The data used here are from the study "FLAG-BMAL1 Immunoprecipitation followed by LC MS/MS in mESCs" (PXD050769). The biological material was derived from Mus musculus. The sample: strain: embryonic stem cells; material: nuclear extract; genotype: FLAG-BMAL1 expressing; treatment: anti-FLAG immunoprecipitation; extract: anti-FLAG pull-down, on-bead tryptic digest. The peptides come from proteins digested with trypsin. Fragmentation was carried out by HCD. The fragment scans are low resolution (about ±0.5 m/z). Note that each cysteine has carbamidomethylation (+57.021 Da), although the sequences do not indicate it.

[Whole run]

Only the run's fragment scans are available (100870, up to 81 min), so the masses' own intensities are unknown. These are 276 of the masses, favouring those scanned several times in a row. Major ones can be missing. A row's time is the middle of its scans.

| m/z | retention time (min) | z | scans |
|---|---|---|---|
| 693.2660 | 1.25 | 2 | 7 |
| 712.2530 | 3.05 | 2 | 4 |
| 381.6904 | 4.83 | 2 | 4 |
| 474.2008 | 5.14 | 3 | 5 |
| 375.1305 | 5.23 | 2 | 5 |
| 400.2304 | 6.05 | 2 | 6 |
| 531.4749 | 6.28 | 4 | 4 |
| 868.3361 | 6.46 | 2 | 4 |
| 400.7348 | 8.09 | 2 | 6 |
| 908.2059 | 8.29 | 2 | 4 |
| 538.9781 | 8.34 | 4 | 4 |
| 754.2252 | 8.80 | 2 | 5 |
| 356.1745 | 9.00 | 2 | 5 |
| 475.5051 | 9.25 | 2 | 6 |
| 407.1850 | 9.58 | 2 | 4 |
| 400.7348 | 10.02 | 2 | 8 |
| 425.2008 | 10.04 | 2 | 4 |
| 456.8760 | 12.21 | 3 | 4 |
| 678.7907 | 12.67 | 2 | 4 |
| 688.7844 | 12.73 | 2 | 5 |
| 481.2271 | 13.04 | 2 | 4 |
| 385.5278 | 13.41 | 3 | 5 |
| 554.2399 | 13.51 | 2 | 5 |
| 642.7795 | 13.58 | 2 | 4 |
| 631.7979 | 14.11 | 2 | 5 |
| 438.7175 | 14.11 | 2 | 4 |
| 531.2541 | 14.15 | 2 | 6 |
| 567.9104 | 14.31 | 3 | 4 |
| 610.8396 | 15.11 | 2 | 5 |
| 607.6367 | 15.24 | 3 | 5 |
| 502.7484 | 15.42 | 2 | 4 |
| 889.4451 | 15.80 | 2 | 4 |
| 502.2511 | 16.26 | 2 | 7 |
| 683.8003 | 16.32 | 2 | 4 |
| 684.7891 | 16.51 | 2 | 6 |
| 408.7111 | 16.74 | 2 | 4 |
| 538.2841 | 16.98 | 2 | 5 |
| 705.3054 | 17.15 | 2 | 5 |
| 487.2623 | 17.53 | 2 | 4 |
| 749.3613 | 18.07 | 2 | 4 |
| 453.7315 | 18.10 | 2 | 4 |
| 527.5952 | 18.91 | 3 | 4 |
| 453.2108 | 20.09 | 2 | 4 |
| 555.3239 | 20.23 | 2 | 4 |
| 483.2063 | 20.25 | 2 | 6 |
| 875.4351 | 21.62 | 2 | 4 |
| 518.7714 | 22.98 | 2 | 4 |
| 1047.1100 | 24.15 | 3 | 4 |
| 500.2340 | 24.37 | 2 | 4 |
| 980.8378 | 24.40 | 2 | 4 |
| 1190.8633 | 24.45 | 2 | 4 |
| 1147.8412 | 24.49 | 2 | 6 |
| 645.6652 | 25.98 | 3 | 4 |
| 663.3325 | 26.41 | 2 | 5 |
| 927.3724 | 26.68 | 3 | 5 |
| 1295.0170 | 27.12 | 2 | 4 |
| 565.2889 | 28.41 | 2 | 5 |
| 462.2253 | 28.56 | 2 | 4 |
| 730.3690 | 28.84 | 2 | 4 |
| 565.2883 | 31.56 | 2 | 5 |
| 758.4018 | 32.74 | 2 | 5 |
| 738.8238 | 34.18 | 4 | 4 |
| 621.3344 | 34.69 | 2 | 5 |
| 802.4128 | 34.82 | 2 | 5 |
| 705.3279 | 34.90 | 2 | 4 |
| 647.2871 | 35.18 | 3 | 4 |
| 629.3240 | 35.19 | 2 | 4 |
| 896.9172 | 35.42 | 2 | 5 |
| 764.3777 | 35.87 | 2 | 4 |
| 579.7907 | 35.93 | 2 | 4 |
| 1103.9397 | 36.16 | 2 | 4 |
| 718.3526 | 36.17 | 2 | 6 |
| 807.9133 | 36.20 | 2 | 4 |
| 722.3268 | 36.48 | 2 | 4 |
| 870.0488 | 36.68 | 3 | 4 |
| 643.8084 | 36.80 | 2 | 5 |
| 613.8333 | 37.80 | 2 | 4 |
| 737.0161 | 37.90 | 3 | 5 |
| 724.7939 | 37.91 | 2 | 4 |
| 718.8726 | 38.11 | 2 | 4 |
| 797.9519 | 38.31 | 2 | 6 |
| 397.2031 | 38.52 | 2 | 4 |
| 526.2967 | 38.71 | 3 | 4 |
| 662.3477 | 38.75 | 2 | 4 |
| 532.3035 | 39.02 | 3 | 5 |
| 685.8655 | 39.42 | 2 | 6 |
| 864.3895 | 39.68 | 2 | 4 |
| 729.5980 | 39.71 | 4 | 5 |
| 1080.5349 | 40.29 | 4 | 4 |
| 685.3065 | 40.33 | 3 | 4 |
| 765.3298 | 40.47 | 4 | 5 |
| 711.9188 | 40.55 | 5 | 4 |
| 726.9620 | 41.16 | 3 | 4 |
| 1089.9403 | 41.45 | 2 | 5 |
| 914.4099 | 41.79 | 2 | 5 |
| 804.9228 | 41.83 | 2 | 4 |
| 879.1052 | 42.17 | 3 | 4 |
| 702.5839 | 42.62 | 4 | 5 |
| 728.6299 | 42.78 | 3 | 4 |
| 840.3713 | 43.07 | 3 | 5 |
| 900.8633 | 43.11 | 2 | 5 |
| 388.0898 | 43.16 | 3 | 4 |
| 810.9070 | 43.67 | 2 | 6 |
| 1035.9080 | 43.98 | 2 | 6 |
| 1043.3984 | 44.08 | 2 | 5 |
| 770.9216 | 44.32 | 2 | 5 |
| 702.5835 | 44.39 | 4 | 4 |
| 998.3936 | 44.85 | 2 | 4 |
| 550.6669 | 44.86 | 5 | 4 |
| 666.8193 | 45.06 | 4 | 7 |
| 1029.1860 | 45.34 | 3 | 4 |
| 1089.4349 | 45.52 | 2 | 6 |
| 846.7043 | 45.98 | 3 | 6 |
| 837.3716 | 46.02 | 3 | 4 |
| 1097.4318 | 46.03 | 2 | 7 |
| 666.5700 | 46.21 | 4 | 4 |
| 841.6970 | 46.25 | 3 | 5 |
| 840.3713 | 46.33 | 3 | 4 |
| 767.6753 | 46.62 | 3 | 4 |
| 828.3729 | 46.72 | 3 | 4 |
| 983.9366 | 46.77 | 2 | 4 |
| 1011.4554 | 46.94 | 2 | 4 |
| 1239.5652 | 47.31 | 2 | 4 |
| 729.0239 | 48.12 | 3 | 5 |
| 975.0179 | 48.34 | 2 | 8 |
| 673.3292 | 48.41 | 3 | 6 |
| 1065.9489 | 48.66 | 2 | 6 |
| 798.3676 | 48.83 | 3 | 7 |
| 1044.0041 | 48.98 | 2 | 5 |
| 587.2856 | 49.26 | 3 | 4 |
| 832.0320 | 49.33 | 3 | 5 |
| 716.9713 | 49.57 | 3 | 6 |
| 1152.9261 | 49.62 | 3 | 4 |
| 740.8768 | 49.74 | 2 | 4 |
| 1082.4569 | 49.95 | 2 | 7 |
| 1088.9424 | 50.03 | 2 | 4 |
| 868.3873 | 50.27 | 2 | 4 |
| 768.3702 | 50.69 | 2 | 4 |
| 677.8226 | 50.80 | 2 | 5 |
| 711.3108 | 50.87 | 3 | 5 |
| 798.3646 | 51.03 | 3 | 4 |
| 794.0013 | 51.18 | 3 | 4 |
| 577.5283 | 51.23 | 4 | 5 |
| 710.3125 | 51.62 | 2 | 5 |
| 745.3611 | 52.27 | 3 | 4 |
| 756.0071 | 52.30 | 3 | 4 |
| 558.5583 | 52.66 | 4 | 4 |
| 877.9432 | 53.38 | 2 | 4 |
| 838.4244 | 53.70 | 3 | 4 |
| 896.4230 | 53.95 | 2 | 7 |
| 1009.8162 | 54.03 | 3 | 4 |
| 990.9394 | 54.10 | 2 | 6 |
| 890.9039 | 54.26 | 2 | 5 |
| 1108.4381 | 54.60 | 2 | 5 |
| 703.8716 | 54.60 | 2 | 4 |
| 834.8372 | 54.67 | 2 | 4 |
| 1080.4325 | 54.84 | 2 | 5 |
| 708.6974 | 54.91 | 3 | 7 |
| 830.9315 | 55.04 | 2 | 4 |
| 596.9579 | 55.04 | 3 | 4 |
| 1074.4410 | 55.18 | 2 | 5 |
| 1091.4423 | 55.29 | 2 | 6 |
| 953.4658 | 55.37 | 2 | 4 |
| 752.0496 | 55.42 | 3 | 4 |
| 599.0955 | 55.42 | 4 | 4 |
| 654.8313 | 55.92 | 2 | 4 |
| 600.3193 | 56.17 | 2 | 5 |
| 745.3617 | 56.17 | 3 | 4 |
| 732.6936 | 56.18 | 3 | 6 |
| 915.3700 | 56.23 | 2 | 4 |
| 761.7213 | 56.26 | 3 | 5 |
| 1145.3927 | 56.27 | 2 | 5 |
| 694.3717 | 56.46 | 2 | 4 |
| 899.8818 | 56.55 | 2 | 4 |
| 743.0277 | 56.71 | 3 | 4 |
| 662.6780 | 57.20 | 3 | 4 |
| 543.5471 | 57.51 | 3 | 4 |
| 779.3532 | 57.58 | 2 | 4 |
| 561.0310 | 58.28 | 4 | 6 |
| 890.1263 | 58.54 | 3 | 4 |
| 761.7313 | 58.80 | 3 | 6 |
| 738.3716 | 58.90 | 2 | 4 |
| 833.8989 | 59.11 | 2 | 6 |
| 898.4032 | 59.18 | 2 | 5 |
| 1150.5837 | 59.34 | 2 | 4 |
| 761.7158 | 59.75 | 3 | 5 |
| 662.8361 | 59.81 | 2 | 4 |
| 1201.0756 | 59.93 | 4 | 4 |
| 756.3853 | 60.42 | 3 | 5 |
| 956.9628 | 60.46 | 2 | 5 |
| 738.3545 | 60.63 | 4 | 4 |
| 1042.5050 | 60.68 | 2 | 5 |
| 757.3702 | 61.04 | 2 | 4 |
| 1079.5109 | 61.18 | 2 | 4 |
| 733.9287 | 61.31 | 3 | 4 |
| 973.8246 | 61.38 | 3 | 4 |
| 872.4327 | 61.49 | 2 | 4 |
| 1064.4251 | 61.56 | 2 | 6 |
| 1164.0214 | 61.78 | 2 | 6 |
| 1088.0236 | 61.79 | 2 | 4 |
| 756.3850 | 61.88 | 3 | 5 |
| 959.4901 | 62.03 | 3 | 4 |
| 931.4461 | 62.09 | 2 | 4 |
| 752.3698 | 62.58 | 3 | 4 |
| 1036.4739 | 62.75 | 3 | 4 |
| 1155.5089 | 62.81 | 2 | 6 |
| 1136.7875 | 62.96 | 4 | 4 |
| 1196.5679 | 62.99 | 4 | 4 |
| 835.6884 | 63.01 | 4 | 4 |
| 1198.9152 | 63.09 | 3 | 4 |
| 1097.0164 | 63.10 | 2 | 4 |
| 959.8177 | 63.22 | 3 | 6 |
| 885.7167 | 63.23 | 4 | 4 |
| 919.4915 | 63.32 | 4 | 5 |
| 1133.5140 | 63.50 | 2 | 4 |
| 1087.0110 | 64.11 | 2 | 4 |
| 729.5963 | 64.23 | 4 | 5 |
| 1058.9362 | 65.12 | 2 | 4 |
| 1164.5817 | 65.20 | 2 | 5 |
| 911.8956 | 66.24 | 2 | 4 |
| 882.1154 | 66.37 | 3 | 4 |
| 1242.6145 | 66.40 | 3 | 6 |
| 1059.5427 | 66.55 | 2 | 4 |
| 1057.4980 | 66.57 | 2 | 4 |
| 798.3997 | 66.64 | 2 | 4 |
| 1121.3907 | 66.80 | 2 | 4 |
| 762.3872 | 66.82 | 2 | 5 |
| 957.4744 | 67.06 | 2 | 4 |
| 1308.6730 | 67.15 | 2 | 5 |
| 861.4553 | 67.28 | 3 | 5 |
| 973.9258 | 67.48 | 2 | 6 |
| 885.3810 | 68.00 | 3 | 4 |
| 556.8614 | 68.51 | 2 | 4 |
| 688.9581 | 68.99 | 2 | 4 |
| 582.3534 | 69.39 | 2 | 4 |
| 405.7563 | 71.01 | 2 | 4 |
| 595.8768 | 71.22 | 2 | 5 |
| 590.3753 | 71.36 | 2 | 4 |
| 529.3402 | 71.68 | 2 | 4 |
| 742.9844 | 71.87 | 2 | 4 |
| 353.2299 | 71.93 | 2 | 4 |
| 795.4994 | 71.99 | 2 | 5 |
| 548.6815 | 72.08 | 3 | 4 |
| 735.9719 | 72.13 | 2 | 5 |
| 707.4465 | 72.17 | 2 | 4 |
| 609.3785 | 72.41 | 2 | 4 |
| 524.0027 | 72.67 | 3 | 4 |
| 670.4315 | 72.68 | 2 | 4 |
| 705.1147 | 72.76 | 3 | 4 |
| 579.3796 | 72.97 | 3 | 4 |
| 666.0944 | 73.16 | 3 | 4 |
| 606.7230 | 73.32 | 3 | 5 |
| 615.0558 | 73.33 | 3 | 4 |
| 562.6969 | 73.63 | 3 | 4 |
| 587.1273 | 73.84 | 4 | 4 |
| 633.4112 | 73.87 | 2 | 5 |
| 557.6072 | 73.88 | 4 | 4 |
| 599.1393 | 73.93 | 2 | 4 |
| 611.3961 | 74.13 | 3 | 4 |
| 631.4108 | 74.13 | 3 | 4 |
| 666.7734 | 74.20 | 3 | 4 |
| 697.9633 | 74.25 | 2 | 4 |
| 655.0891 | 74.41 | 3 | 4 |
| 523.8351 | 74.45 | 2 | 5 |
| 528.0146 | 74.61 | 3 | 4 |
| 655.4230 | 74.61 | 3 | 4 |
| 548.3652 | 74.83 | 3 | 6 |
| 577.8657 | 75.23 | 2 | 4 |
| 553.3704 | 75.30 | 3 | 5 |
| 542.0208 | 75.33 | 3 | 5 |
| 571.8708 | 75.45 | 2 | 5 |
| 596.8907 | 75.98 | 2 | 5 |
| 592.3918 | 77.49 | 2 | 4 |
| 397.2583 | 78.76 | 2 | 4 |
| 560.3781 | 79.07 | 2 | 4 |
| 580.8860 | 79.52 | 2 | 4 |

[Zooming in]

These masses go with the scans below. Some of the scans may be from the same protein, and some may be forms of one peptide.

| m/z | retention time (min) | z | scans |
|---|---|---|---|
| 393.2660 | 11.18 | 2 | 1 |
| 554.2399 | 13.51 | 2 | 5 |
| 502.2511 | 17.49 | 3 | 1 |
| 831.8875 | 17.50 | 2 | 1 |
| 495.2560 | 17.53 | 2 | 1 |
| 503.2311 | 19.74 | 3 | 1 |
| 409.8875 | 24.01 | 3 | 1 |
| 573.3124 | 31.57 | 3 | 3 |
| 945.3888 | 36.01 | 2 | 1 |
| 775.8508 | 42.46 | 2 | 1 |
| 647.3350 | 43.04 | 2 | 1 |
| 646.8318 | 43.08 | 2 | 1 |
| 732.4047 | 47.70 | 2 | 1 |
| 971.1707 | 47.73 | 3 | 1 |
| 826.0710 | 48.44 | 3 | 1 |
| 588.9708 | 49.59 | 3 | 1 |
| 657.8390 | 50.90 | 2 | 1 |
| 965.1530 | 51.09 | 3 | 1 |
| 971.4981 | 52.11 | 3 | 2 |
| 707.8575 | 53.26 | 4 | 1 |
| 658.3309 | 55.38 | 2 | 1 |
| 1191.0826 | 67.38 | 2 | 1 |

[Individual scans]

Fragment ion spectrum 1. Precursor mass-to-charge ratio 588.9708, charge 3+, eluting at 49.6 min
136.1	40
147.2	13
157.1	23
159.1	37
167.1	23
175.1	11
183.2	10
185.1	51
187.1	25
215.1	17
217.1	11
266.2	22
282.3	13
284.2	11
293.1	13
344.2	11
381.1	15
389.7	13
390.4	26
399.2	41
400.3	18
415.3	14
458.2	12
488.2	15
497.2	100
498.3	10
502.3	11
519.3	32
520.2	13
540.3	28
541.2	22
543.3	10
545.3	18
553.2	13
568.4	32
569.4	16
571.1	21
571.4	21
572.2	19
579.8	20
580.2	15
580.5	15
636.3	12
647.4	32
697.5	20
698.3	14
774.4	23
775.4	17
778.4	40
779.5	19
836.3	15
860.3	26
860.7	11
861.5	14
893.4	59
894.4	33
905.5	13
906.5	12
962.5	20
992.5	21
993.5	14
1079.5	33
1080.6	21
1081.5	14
Marked peaks: y1 = 147.2 | y5 = 497.2 | y6 = 568.4 | y7 = 697.5 | y8 = 860.3 | b7 = 774.4 | b8 = 905.5 | immonium Y = 136.1 | y5 isotope = 498.3 | y6 isotope = 569.4
Top candidate: VKN(deam)GLNFMYEAPPGVK
Certainty: 0.45
Other contenders: VKNGLN(deam)FMYEAPPGVK (prob. 0.40)

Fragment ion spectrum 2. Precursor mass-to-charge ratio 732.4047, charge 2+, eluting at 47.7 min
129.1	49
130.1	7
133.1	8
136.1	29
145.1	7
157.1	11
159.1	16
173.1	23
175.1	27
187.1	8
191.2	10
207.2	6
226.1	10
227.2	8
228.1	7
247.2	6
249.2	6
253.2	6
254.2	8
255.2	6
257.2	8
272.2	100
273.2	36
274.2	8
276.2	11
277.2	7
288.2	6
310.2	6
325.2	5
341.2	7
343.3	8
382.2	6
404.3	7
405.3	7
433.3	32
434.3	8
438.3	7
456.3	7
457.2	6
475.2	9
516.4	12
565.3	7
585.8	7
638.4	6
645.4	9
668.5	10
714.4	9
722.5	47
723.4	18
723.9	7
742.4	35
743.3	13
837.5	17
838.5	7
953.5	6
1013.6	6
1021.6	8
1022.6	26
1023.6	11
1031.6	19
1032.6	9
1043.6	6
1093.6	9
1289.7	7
Marked peaks: y1 = 175.1 | y2 = 274.2 | y6 = 722.5 | y7 = 837.5 | y9 = 1031.6 | b2 = 277.2 | b3 = 433.3 | b6 = 742.4 | b9 = 1043.6 | b11 = 1289.7 | b11^2 = 645.4 | y1-H2O = 157.1 | y2-NH3 = 257.2 | y3-NH3 = 404.3 | y9-H2O = 1013.6 | a2 = 249.2 | a3 = 405.3 | y4-H2O or y9^2 = 516.4 | b3 isotope = 434.3 | b6 isotope = 743.3 | y7 isotope = 838.5 | y9 isotope = 1032.6
Top candidate: YLRPPN(deam)TSLFVR
Certainty: 0.99
Other contenders: -

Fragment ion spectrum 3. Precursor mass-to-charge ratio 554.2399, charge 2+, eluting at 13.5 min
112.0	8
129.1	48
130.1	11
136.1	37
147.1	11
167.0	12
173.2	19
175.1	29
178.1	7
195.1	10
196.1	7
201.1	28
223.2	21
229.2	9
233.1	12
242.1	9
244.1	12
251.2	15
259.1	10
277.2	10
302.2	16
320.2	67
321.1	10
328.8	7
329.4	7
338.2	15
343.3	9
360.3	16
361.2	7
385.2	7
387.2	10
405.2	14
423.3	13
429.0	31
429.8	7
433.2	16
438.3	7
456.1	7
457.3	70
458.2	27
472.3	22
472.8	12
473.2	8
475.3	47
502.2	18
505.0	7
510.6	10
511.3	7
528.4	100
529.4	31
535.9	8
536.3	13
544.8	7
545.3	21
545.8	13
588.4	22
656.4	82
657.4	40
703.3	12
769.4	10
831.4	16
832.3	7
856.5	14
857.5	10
Marked peaks: y1 = 175.1 | y5 = 475.3 | y6 = 588.4 | y7 = 703.3 | y8 = 831.4 | b2 = 277.2 | b3 = 405.2 | b2-H2O = 259.1 | b3-H2O = 387.2 | b4-H2O = 502.2 | y3-H2O or y7-H2O^2 = 343.3 | prec-H2O^2 = 545.3 | y8 isotope = 832.3
Top candidate: EM(ox)QDLGGGER
Certainty: 0.90
Other contenders: -

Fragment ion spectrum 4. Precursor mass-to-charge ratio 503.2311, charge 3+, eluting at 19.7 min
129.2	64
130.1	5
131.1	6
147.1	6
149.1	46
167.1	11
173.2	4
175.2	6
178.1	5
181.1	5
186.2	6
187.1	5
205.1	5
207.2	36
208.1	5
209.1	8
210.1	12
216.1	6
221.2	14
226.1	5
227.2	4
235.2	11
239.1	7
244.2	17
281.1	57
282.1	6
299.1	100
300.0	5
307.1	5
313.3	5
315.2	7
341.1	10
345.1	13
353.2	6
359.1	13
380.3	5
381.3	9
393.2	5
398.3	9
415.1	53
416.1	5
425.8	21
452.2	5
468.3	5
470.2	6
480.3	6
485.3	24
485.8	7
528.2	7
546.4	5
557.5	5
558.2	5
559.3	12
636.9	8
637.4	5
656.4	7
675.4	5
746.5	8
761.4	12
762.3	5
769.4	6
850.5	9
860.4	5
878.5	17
Marked peaks: y1 = 175.2 | y3^2 = 221.2 | y4 = 528.2 | y5 = 656.4 | y6 = 769.4 | y11^2 = 636.9 | b2 = 235.2 | b4 = 393.2 | a2 = 207.2
Top candidate: SFASCGQLQSHER selected as M+1
Certainty: 0.65
Other contenders: -

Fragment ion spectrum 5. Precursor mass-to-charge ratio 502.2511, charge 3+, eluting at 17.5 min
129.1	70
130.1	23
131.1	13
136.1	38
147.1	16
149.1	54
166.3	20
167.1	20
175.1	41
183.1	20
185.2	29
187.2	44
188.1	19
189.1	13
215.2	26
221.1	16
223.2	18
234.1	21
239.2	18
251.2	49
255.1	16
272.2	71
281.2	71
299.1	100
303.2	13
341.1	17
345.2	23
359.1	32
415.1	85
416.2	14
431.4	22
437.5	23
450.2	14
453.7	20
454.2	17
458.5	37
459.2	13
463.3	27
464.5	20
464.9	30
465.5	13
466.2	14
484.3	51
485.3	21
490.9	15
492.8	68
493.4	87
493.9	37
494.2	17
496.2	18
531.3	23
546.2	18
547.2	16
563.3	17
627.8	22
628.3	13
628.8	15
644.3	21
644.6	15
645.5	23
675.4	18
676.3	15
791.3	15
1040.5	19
Marked peaks: y1 = 175.1 | y2 = 303.2 | y3 = 431.4 | y4 = 546.2 | y5 = 675.4 | y7^2 = 463.3 | y8 = 1040.5 | y10^2 = 627.8 | b2 = 251.2 | a2 = 223.2 | immonium Y = 136.1
Top candidate: LHTLDSYEDKQR
Certainty: 0.90
Other contenders: -

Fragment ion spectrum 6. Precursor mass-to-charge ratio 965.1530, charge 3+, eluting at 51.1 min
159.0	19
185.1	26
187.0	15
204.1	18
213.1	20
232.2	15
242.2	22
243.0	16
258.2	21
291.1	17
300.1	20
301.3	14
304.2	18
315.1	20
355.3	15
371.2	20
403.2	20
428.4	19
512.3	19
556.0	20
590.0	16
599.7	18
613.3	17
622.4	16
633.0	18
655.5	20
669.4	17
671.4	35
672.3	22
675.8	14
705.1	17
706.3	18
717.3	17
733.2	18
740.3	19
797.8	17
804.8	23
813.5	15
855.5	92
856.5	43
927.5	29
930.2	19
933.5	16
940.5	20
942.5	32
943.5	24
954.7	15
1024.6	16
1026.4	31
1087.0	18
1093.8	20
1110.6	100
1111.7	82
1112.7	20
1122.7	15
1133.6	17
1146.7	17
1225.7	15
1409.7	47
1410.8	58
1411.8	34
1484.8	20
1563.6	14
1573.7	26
Marked peaks: y6 = 671.4 | y8 = 855.5 | y8^2 = 428.4 | y9 = 942.5 | y11 = 1110.6 | y11^2 = 556.0 | y12 = 1225.7 | y12^2 = 613.3 | y14 = 1409.7 | b2 = 242.2 | b9 = 927.5 | b17^2 = 940.5 | y7-H2O = 740.3 | immonium W = 159.0 | y8 isotope = 856.5 | y9 isotope = 943.5
Top candidate: LKSTTDSPPWQLEPSDPASPSPSQALR selected as M+1
Certainty: 0.90
Other contenders: -

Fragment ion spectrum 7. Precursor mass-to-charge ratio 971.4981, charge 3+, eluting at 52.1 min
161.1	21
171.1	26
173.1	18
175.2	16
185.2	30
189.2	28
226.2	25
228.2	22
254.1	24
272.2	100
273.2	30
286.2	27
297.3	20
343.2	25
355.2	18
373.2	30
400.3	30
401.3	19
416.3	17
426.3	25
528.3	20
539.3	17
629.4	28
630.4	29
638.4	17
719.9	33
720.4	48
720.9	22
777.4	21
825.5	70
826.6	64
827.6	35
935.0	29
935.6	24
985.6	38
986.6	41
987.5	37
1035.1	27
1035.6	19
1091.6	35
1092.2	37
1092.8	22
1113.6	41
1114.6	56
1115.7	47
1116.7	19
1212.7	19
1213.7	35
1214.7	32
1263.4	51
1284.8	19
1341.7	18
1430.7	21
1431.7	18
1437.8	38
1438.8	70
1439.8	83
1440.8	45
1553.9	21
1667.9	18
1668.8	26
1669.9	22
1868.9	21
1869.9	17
Marked peaks: y1 = 175.2 | y2 = 272.2 | y3 = 400.3 | y4 = 528.3 | y5 = 629.4 | y7 = 825.5 | y8 = 985.6 | y9 = 1114.6 | y10 = 1213.7 | y11 = 1284.8 | y12 = 1341.7 | y13 = 1438.8 | y13^2 = 719.9 | y15 = 1667.9 | b2 = 189.2 | y2-H2O = 254.1 | b2-H2O = 171.1 | b4-H2O = 373.2 | b16-H2O = 1553.9 | b21-H2O^2 = 1035.6 | a2 = 161.1 | y14^2 or b16-H2O^2 = 777.4 | y9 isotope = 1115.7 | y10 isotope = 1214.7
Top candidate: TSTTNGGILTVSIDNPGAVQ(deam)CPVTQKPR
Certainty: 0.70
Other contenders: TSTTNGGILTVSIDNPGAVQCPVTQ(deam)KPR (prob. 0.10); TSTTNGGILTVSIDN(deam)PGAVQCPVTQKPR (prob. 0.05)

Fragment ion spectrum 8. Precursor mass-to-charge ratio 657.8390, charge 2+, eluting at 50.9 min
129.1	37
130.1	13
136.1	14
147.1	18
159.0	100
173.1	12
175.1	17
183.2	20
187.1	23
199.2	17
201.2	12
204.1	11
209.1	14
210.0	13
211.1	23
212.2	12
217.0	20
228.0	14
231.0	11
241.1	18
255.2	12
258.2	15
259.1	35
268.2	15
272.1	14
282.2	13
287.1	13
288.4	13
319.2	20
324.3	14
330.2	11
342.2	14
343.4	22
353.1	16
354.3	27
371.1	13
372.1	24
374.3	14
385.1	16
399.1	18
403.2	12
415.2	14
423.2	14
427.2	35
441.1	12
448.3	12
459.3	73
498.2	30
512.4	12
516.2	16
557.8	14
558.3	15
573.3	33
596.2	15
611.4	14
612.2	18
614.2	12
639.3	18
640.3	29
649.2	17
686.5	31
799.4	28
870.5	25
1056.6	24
Marked peaks: y1 = 147.1 | y4 = 459.3 | y5 = 573.3 | y5^2 = 287.1 | y6 = 686.5 | y7 = 799.4 | y8 = 870.5 | y9 = 1056.6 | b2 = 259.1 | b4 = 516.2 | y1-H2O = 129.1 | b2-H2O = 241.1 | b3-H2O = 427.2 | b4-H2O = 498.2 | b5-H2O = 611.4 | a2 = 231.0 | immonium W = 159.0
Top candidate: EEWALLNPSQK
Certainty: 0.98
Other contenders: -

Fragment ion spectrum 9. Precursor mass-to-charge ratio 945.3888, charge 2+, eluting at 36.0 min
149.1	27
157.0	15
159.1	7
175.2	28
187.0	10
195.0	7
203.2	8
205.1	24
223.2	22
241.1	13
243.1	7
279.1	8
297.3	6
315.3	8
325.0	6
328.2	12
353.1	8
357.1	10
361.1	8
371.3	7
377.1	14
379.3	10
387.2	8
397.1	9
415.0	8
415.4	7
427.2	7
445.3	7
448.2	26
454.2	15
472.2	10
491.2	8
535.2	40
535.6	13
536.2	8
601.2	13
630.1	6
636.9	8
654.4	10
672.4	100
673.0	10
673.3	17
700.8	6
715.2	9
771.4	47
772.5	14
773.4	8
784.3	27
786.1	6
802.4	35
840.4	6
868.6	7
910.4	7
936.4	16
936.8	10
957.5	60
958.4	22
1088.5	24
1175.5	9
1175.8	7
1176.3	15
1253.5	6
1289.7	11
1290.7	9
Marked peaks: y1 = 175.2 | y3 = 377.1 | y4 = 448.2 | y5 = 535.2 | y6 = 672.4 | y7 = 771.4 | y8 = 957.5 | y9 = 1088.5 | y10 = 1175.5 | b2 = 241.1 | b3 = 328.2 | b5 = 472.2 | b6 = 601.2 | b7 = 715.2 | b8 = 802.4 | y1-H2O = 157.0 | y12-H2O^2 = 700.8 | b2-H2O = 223.2 | b4-H2O = 397.1 | b5-H2O = 454.2 | b8-H2O = 784.3 | a4 = 387.2 | prec-H2O^2 = 936.4 | immonium W = 159.1 | y7 isotope = 772.5 | y8 isotope = 958.4
Top candidate: (pyro)-QESSGENSMWVHSASDR
Certainty: 0.99
Other contenders: -

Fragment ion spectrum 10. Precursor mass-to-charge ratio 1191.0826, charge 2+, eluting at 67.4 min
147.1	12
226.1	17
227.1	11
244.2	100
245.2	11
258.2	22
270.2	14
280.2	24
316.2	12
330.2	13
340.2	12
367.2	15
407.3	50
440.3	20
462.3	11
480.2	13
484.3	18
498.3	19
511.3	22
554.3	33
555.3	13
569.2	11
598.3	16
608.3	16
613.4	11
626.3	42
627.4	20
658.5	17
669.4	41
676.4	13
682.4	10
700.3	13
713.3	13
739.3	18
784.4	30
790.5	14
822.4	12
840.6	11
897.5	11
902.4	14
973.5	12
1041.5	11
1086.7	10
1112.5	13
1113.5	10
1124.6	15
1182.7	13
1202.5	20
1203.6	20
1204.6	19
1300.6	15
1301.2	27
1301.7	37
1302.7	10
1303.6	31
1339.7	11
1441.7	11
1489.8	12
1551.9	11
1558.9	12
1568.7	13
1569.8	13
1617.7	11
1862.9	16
Marked peaks: y6 = 713.3 | y7 = 784.4 | y12 = 1339.7 | y14 = 1568.7 | b3 = 330.2 | b7 = 700.3 | b7-H2O = 682.4 | b11-NH3 = 1124.6 | y14 isotope = 1569.8
Top candidate: LSEVAEAIQTVEVEVAHMPEAE
Certainty: 0.90
Other contenders: -

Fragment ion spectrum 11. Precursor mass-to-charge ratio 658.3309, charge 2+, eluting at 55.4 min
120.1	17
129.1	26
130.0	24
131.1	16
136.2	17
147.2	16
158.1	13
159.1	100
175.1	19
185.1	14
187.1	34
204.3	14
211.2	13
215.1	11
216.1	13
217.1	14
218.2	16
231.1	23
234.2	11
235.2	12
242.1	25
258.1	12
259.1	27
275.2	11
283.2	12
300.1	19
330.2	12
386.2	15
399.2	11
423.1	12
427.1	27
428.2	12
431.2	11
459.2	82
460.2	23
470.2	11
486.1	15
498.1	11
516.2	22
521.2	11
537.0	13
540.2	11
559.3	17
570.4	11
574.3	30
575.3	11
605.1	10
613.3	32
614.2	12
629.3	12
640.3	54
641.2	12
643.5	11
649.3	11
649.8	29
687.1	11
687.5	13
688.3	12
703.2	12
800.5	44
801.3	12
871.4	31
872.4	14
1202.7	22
Compared with scan 8, this peptide measures about 0.98 Da heavier. The peaks in common include scan 8's b2, b4, y1 and y4.
Marked peaks: y1 = 147.2 | y2 = 275.2 | y4 = 459.2 | y5 = 574.3 | y6 = 687.5 | y7 = 800.5 | y8 = 871.4 | b2 = 259.1 | b4 = 516.2 | b5 = 629.3 | y1-H2O = 129.1 | y2-NH3 = 258.1 | b3-H2O = 427.1 | b4-H2O = 498.1 | a2 = 231.1 | prec-H2O^2 = 649.3 | immonium W = 159.1 | y4 isotope = 460.2 | y5 isotope = 575.3 | y7 isotope = 801.3 | y8 isotope = 872.4
Top candidate: EEWALLN(deam)PSQK
Certainty: 0.70
Other contenders: EEWALLDPSQK (prob. 0.25)

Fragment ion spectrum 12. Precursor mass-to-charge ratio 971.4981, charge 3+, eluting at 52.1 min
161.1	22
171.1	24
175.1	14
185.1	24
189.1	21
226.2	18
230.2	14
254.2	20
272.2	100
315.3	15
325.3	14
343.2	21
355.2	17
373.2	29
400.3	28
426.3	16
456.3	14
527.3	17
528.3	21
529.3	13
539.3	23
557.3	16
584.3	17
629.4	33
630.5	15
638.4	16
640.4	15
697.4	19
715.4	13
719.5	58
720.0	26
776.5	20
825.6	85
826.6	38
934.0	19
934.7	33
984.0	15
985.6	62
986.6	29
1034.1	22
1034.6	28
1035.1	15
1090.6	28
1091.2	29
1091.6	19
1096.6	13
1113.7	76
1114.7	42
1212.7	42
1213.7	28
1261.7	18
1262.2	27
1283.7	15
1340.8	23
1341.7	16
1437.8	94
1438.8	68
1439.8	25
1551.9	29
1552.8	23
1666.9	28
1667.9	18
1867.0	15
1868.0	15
Marked peaks: y1 = 175.1 | y2 = 272.2 | y3 = 400.3 | y4 = 528.3 | y5 = 629.4 | y5^2 = 315.3 | y7 = 825.6 | y8 = 985.6 | y9 = 1113.7 | y9^2 = 557.3 | y10 = 1212.7 | y11 = 1283.7 | y12 = 1340.8 | y13 = 1437.8 | y13^2 = 719.5 | y14 = 1551.9 | y14^2 = 776.5 | y15 = 1666.9 | y17 = 1867.0 | y17^2 = 934.0 | y18^2 = 984.0 | y19^2 = 1034.1 | y20^2 = 1090.6 | y24^2 = 1261.7 | b2 = 189.1 | y2-H2O = 254.2 | y9-NH3 = 1096.6 | b2-H2O = 171.1 | b4-H2O = 373.2 | b8-H2O = 715.4 | a2 = 161.1 | y5 isotope = 630.5 | y7 isotope = 826.6 | y8 isotope = 986.6 | y9 isotope = 1114.7 | y10 isotope = 1213.7 | y12 isotope = 1341.7 | y13 isotope = 1438.8 | y14 isotope = 1552.8 | y15 isotope = 1667.9 | y17 isotope = 1868.0
Top candidate: TSTTN(deam)GGILTVSIDNPGAVQCPVTQKPR
Certainty: 0.85
Other contenders: TSTTNGGILTVSIDN(deam)PGAVQCPVTQKPR (prob. 0.10)

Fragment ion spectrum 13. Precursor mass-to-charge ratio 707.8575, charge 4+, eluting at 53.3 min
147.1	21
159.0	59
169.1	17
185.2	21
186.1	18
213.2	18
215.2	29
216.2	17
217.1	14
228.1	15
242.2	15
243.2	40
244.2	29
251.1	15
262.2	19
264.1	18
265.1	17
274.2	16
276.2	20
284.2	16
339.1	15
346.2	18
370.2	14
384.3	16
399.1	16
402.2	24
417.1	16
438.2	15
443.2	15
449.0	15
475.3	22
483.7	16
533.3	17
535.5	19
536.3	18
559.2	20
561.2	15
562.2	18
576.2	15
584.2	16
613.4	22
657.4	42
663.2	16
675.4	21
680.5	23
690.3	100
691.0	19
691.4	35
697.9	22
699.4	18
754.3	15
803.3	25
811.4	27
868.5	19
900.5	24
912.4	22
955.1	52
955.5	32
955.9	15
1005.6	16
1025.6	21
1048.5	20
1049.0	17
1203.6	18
Marked peaks: y1 = 147.1 | y2 = 284.2 | y5 = 559.2 | y9 = 1025.6 | y12^2 = 697.9 | y13^2 = 754.3 | y14^2 = 811.4 | y17^2 = 955.1 | y19^2 = 1048.5 | b2 = 243.2 | b4 = 443.2 | b7-H2O = 803.3 | b18-H2O^2 = 1005.6 | a2 = 215.2
Top candidate: LELSYQSVSAENLQLQHSLESSTHK
Certainty: 0.99
Other contenders: -

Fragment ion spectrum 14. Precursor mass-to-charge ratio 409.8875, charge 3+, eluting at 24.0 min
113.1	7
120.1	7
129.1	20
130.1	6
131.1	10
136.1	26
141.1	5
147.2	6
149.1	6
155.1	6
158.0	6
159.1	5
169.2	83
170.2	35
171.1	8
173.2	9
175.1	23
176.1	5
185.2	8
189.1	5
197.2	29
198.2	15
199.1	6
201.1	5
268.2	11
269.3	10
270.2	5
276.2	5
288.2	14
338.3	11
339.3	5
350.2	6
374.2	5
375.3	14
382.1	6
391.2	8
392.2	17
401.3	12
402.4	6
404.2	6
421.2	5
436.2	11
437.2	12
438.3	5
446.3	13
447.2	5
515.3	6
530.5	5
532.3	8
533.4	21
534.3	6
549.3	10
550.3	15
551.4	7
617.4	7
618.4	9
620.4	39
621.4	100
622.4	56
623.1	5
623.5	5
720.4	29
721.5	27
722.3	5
Marked peaks: y1 = 175.1 | y2 = 288.2 | y3 = 375.3 | y4 = 446.3 | y5 = 533.4 | y9^2 = 550.3 | b2^2 = 129.1 | b4 = 532.3 | b6^2 = 392.2 | immonium F = 120.1 | immonium Y = 136.1 | y4 isotope = 447.2 | y5 isotope = 534.3
Top candidate: KQFQYSASLR
Certainty: 0.99
Other contenders: -

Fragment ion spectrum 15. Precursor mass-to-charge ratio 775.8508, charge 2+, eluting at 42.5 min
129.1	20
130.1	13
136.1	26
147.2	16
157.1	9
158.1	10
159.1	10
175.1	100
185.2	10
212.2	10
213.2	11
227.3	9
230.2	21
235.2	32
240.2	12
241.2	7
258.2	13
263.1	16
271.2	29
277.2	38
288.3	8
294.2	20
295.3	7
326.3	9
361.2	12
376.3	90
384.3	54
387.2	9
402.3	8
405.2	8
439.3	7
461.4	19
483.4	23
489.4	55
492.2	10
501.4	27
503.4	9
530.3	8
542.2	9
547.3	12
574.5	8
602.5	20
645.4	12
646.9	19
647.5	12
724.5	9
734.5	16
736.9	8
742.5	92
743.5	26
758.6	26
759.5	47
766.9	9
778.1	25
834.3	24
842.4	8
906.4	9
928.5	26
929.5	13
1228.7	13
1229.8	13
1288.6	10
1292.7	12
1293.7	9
Marked peaks: y1 = 147.2 | y4 = 501.4 | y6 = 645.4 | y7 = 742.5 | y8 = 928.5 | y9^2 = 530.3 | y11 = 1288.6 | b2 = 263.1 | b4 = 492.2 | b7 = 906.4 | y2-H2O = 258.2 | y3-NH3 = 387.2 | y4-H2O = 483.4 | y7-H2O = 724.5 | a2 = 235.2 | prec-H2O^2 = 766.9 | immonium W = 159.1 | y7 isotope = 743.5 | y8 isotope = 929.5
Top candidate: YVNDMWPGSPQEK
Certainty: 0.99
Other contenders: -

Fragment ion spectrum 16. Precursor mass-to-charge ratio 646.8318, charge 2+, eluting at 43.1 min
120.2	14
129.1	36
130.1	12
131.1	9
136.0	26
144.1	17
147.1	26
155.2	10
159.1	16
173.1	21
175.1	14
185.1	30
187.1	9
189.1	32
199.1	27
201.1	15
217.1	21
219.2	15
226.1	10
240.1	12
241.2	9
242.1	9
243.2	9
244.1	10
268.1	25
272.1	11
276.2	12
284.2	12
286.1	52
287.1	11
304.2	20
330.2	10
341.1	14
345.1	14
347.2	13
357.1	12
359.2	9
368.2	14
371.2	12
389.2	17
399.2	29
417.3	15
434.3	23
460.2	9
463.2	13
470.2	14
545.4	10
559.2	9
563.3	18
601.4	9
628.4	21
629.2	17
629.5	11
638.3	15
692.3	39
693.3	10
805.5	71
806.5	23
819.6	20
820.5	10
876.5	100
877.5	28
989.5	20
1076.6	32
Marked peaks: y1 = 147.1 | y3 = 347.2 | y4 = 434.3 | y5 = 563.3 | y6 = 692.3 | y7 = 805.5 | y8 = 876.5 | y9 = 989.5 | y10 = 1076.6 | b2 = 217.1 | b3 = 304.2 | b4 = 417.3 | b6 = 601.4 | y1-H2O = 129.1 | y3-NH3 = 330.2 | b2-H2O = 199.1 | b3-H2O = 286.1 | b4-H2O = 399.2 | b5-H2O = 470.2 | a2 = 189.1 | a3 = 276.2 | a4 = 389.2 | a5 = 460.2 | y6 isotope = 693.3 | y7 isotope = 806.5 | y8 isotope = 877.5
Top candidate: DTSLALEESSLK
Certainty: 0.99
Other contenders: -

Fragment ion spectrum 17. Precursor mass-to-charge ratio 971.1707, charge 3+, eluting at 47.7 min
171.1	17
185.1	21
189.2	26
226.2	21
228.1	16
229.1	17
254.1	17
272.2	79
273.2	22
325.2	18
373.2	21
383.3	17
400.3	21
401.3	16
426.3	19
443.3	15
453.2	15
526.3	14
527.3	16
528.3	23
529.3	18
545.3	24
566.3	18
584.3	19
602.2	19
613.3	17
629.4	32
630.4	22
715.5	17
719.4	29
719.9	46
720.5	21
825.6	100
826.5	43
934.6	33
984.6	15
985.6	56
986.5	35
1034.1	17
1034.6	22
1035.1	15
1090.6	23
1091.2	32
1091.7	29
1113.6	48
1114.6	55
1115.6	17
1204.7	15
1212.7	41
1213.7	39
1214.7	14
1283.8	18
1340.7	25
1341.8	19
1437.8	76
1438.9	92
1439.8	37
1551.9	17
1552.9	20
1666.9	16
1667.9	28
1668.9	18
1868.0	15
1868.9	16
Relative to scan 12, this peptide measures about 0.98 Da lighter. Recurring here: scan 12's y11, y12, y13, y13^2, y14, y15, y19^2 and y20^2.
Marked peaks: y2 = 272.2 | y3 = 400.3 | y4 = 528.3 | y5 = 629.4 | y7 = 825.6 | y8 = 985.6 | y9 = 1113.6 | y10 = 1212.7 | y11 = 1283.8 | y12 = 1340.7 | y13 = 1437.8 | y13^2 = 719.4 | y14 = 1551.9 | y15 = 1666.9 | y19^2 = 1034.1 | y20^2 = 1090.6 | b2 = 189.2 | y2-H2O = 254.1 | y3-NH3 = 383.3 | b2-H2O = 171.1 | b4-H2O = 373.2 | b6-NH3 = 545.3 | b7-NH3 = 602.2 | b12-H2O = 1114.6 | y7 isotope = 826.5 | y8 isotope = 986.5 | y10 isotope = 1213.7 | y12 isotope = 1341.8 | y14 isotope = 1552.9
Top candidate: TSTTNGGILTVSIDNPGAVQCPVTQKPR
Certainty: 0.99
Other contenders: -

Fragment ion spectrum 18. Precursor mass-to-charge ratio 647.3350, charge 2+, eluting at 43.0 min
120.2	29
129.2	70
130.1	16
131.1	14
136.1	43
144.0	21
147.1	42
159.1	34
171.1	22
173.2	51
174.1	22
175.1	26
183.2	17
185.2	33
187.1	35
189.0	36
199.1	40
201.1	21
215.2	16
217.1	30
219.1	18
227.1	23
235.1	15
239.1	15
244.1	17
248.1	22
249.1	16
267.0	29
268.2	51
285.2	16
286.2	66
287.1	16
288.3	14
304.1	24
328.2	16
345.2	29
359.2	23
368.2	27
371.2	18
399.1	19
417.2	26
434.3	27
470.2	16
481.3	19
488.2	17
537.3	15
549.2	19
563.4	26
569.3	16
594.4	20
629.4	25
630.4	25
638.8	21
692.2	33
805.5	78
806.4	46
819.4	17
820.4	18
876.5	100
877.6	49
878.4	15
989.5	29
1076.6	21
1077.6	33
Marked peaks: y1 = 147.1 | y4 = 434.3 | y5 = 563.4 | y6 = 692.2 | y7 = 805.5 | y8 = 876.5 | y9 = 989.5 | y10 = 1076.6 | b2 = 217.1 | b3 = 304.1 | b4 = 417.2 | b5 = 488.2 | y1-H2O = 129.2 | b2-H2O = 199.1 | b3-H2O = 286.2 | b4-H2O = 399.1 | b5-H2O = 470.2 | a2 = 189.0 | y7 isotope = 806.4 | y8 isotope = 877.6
Top candidate: DTSLALEESSLK selected as M+1
Certainty: 0.99
Other contenders: -

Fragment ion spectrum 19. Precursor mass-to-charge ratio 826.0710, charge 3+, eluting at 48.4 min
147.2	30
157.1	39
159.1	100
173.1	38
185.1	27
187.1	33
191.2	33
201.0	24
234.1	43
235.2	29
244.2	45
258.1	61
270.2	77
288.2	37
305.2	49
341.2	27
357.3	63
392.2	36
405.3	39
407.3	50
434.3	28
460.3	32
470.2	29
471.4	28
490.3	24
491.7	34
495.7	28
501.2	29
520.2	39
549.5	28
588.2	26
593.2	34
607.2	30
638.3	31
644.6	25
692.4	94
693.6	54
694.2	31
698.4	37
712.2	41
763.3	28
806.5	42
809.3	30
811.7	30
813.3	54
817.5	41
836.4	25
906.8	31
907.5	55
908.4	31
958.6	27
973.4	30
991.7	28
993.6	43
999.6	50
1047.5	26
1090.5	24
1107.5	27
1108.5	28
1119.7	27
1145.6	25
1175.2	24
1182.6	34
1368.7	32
Marked peaks: y1 = 147.2 | y2 = 234.1 | y6^2 = 305.2 | y8^2 = 392.2 | b9^2 = 460.3 | b10^2 = 495.7 | b10-NH3 = 973.4 | b13-H2O^2 = 644.6 | y20^2 or b20^2 = 991.7
Top candidate: (pyro)-QPTNAAKKPAVESVGMTSSNSSSSK
Certainty: 0.60
Other contenders: -

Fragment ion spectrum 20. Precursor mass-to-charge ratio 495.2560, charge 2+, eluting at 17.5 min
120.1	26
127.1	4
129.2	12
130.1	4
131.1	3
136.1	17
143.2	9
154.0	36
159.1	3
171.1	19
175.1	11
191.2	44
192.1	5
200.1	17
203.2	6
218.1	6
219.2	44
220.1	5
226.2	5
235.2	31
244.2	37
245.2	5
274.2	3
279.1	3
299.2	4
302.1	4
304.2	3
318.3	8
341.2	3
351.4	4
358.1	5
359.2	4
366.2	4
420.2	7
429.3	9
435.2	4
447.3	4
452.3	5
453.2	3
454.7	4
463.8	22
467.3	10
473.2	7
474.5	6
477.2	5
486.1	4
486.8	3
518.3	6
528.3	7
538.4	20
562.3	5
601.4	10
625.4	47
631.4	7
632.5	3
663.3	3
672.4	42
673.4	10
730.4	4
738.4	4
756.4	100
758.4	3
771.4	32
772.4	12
Marked peaks: y2 = 244.2 | y3 = 359.2 | y4 = 473.2 | y5 = 601.4 | y6 = 672.4 | y7 = 771.4 | b2 = 219.2 | b3 = 318.3 | b6 = 631.4 | y1-H2O = 129.2 | y2-H2O = 226.2 | y3-H2O = 341.2 | a2 = 191.2 | immonium F = 120.1 | b6 isotope = 632.5 | y6 isotope = 673.4 | y7 isotope = 772.4
Top candidate: AFVAQNDPK
Certainty: 0.99
Other contenders: -

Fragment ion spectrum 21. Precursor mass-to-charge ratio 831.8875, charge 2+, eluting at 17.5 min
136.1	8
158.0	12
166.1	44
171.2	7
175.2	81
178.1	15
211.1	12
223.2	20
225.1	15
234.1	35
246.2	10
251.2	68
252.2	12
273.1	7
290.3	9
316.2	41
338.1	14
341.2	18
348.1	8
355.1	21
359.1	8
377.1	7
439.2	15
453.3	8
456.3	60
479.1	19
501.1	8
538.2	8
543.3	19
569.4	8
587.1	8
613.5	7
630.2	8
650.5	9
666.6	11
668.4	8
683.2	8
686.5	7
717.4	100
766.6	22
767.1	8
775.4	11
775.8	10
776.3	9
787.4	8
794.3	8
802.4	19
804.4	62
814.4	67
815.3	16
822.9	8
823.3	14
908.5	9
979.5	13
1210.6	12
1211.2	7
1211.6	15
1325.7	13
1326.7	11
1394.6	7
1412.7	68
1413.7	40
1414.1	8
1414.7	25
Marked peaks: y1 = 175.2 | y3 = 439.2 | y4 = 538.2 | y5 = 666.6 | y6 = 794.3 | y7 = 908.5 | y8 = 979.5 | y10 = 1210.6 | y12 = 1412.7 | y13^2 = 775.4 | b2 = 251.2 | b4 = 453.3 | b5 = 613.5 | y1-NH3 = 158.0 | y12-H2O = 1394.6 | y13-H2O^2 = 766.6 | a2 = 223.2 | y2 or b3 = 338.1 | y11 or b12 = 1325.7 | prec-H2O^2 = 822.9 | immonium Y = 136.1 | y12 isotope = 1413.7
Top candidate: IHSDCAANQQVTYR
Certainty: 0.99
Other contenders: -

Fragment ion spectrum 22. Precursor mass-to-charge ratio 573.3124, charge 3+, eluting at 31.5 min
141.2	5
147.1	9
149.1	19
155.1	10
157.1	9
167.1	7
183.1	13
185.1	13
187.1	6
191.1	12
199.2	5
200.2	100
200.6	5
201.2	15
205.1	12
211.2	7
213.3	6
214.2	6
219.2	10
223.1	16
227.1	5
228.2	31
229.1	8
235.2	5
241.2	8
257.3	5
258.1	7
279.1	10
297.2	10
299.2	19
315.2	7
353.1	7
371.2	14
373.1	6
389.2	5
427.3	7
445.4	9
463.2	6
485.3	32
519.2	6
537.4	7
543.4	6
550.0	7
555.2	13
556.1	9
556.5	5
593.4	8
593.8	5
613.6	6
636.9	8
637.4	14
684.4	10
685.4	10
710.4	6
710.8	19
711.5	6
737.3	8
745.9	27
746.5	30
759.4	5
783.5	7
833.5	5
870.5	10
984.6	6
Marked peaks: y1 = 147.1 | y4 = 485.3 | y6 = 684.4 | y7 = 783.5 | y8 = 870.5 | y9 = 984.6 | y10^2 = 550.0 | y11^2 = 593.4 | y12^2 = 636.9 | y13^2 = 710.8 | y14^2 = 745.9 | b2 = 228.2 | b3 = 299.2 | y2-NH3 = 258.1 | y3-NH3 = 371.2 | b2-NH3 = 211.2 | a2 = 200.2
Top candidate: NIAFSSNNSVAKPLQK
Certainty: 0.99
Other contenders: -

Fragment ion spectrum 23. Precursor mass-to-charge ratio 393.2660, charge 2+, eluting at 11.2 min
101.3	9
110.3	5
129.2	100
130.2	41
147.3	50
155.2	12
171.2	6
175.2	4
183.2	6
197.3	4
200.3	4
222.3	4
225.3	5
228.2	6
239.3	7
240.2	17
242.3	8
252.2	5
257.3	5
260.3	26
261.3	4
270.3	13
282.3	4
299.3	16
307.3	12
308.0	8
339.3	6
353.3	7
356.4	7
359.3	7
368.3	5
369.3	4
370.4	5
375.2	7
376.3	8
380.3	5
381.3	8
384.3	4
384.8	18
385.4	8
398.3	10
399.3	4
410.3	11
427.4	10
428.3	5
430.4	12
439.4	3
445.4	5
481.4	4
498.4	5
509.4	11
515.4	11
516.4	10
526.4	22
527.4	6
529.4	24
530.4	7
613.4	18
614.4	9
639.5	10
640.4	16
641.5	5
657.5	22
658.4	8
Marked peaks: y1 = 147.3 | y2 = 260.3 | y3 = 359.3 | y4 = 430.4 | y5 = 529.4 | y6 = 657.5 | b2 = 257.3 | b3 = 356.4 | b4 = 427.4 | b5 = 526.4 | b6 = 639.5 | y1-H2O = 129.2 | y2-H2O = 242.3 | y6-NH3 = 640.4 | b2-H2O = 239.3 | b2-NH3 = 240.2 | b3-NH3 = 339.3 | b4-NH3 = 410.3 | b5-NH3 = 509.4 | a5 = 498.4 | b5 isotope = 527.4 | y5 isotope = 530.4 | y6-NH3 isotope = 641.5 | y6 isotope = 658.4
Top candidate: KQVAVLK
Certainty: 0.99
Other contenders: -

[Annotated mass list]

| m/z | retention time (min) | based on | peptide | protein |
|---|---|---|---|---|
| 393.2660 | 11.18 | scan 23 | KQVAVLK | Fyttd1 |
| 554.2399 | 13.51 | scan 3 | EM(ox)QDLGGGER | DSG1 of Homo sapiens (or a close relative), a contaminant |
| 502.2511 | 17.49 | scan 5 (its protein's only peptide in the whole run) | LHTLDSYEDKQR | Yju2b (rests on one peptide) |
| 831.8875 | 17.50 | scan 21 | IHSDCAANQQVTYR | DSG1 of Homo sapiens, a contaminant |
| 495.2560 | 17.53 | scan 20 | AFVAQNDPK | RIKEN cDNA B230307C23 gene (A0AA74KUP2) |
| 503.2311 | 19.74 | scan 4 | SFASCGQLQSHER selected as M+1 (uncertain) | RIKEN cDNA B230307C23 gene (A0AA74KUP2), if the peptide is right |
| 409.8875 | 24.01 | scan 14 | KQFQYSASLR | Zbtb11 |
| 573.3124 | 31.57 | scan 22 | NIAFSSNNSVAKPLQK | Rsrp1 |
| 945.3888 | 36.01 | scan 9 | (pyro)-QESSGENSMWVHSASDR | Cir1 |
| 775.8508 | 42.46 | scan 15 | YVNDMWPGSPQEK | Rsrp1 |
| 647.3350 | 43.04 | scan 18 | DTSLALEESSLK selected as M+1 | Ccdc88c |
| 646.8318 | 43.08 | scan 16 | DTSLALEESSLK | Ccdc88c |
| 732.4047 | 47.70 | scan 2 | YLRPPN(deam)TSLFVR | Srsf10 |
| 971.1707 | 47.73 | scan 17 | TSTTNGGILTVSIDNPGAVQCPVTQKPR | Fyttd1 |
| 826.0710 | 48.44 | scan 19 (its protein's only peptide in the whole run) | (pyro)-QPTNAAKKPAVESVGMTSSNSSSSK (uncertain) | Stk33, if the peptide is right (rests on one peptide) |
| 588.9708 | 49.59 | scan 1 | VKN(deam)GLNFMYEAPPGVK (site uncertain) | Cir1 |
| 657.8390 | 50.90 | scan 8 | EEWALLNPSQK | RIKEN cDNA B230307C23 gene (A0AA74KUP2) |
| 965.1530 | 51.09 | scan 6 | LKSTTDSPPWQLEPSDPASPSPSQALR selected as M+1 | Ccdc88c |
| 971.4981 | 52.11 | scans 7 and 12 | TSTTN(deam)GGILTVSIDNPGAVQCPVTQKPR (site uncertain) | Fyttd1 |
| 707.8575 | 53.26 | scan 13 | LELSYQSVSAENLQLQHSLESSTHK | Ccdc88c |
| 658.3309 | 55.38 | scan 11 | EEWALLN(deam)PSQK (uncertain) | RIKEN cDNA B230307C23 gene (A0AA74KUP2), if the peptide is right |
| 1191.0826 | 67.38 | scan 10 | LSEVAEAIQTVEVEVAHMPEAE | Zbtb11 |

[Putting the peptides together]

- Scans 1 and 9: 2 peptides of Corepressor interacting with RBPJ 1 (Cir1, Q9DA19). These scans cover residues 64-79 and 355-371 of its 450 residues.
- Scans 3 and 21: 2 peptides of Desmoglein-1 (DSG1, Q02413, Homo sapiens), a common contaminant. These scans cover residues 73-86 and 641-650 of its 1049 residues. 1 of the peptides could also come from a close relative.
- Scans 6, 13, 16 and 18: 3 peptides of Protein Daple (Ccdc88c, Q6VGS5). These scans cover residues 484-495, 754-778 and 1417-1443 of its 2009 residues.
- Scans 7, 12, 17 and 23: 2 peptides of UAP56-interacting factor (Fyttd1, Q91Z49). These scans cover residues 151-157 and 221-248 of its 317 residues.
- Scans 8 and 20: 2 peptides of RIKEN cDNA B230307C23 gene (B230307C23Rik, A0AA74KUP2). These scans cover residues 16-26 and 192-200 of its 689 residues. Scans 4 and 11 may belong here too.
- Scans 10 and 14: 2 peptides of Zinc finger and BTB domain-containing protein 11 (Zbtb11, G5E8B9). These scans cover residues 601-610 and 1029-1050 of its 1050 residues.
- Scans 15 and 22: 2 peptides of Arginine/serine-rich protein 1 (Rsrp1, Q3UC65). These scans cover residues 9-21 and 254-269 of its 298 residues.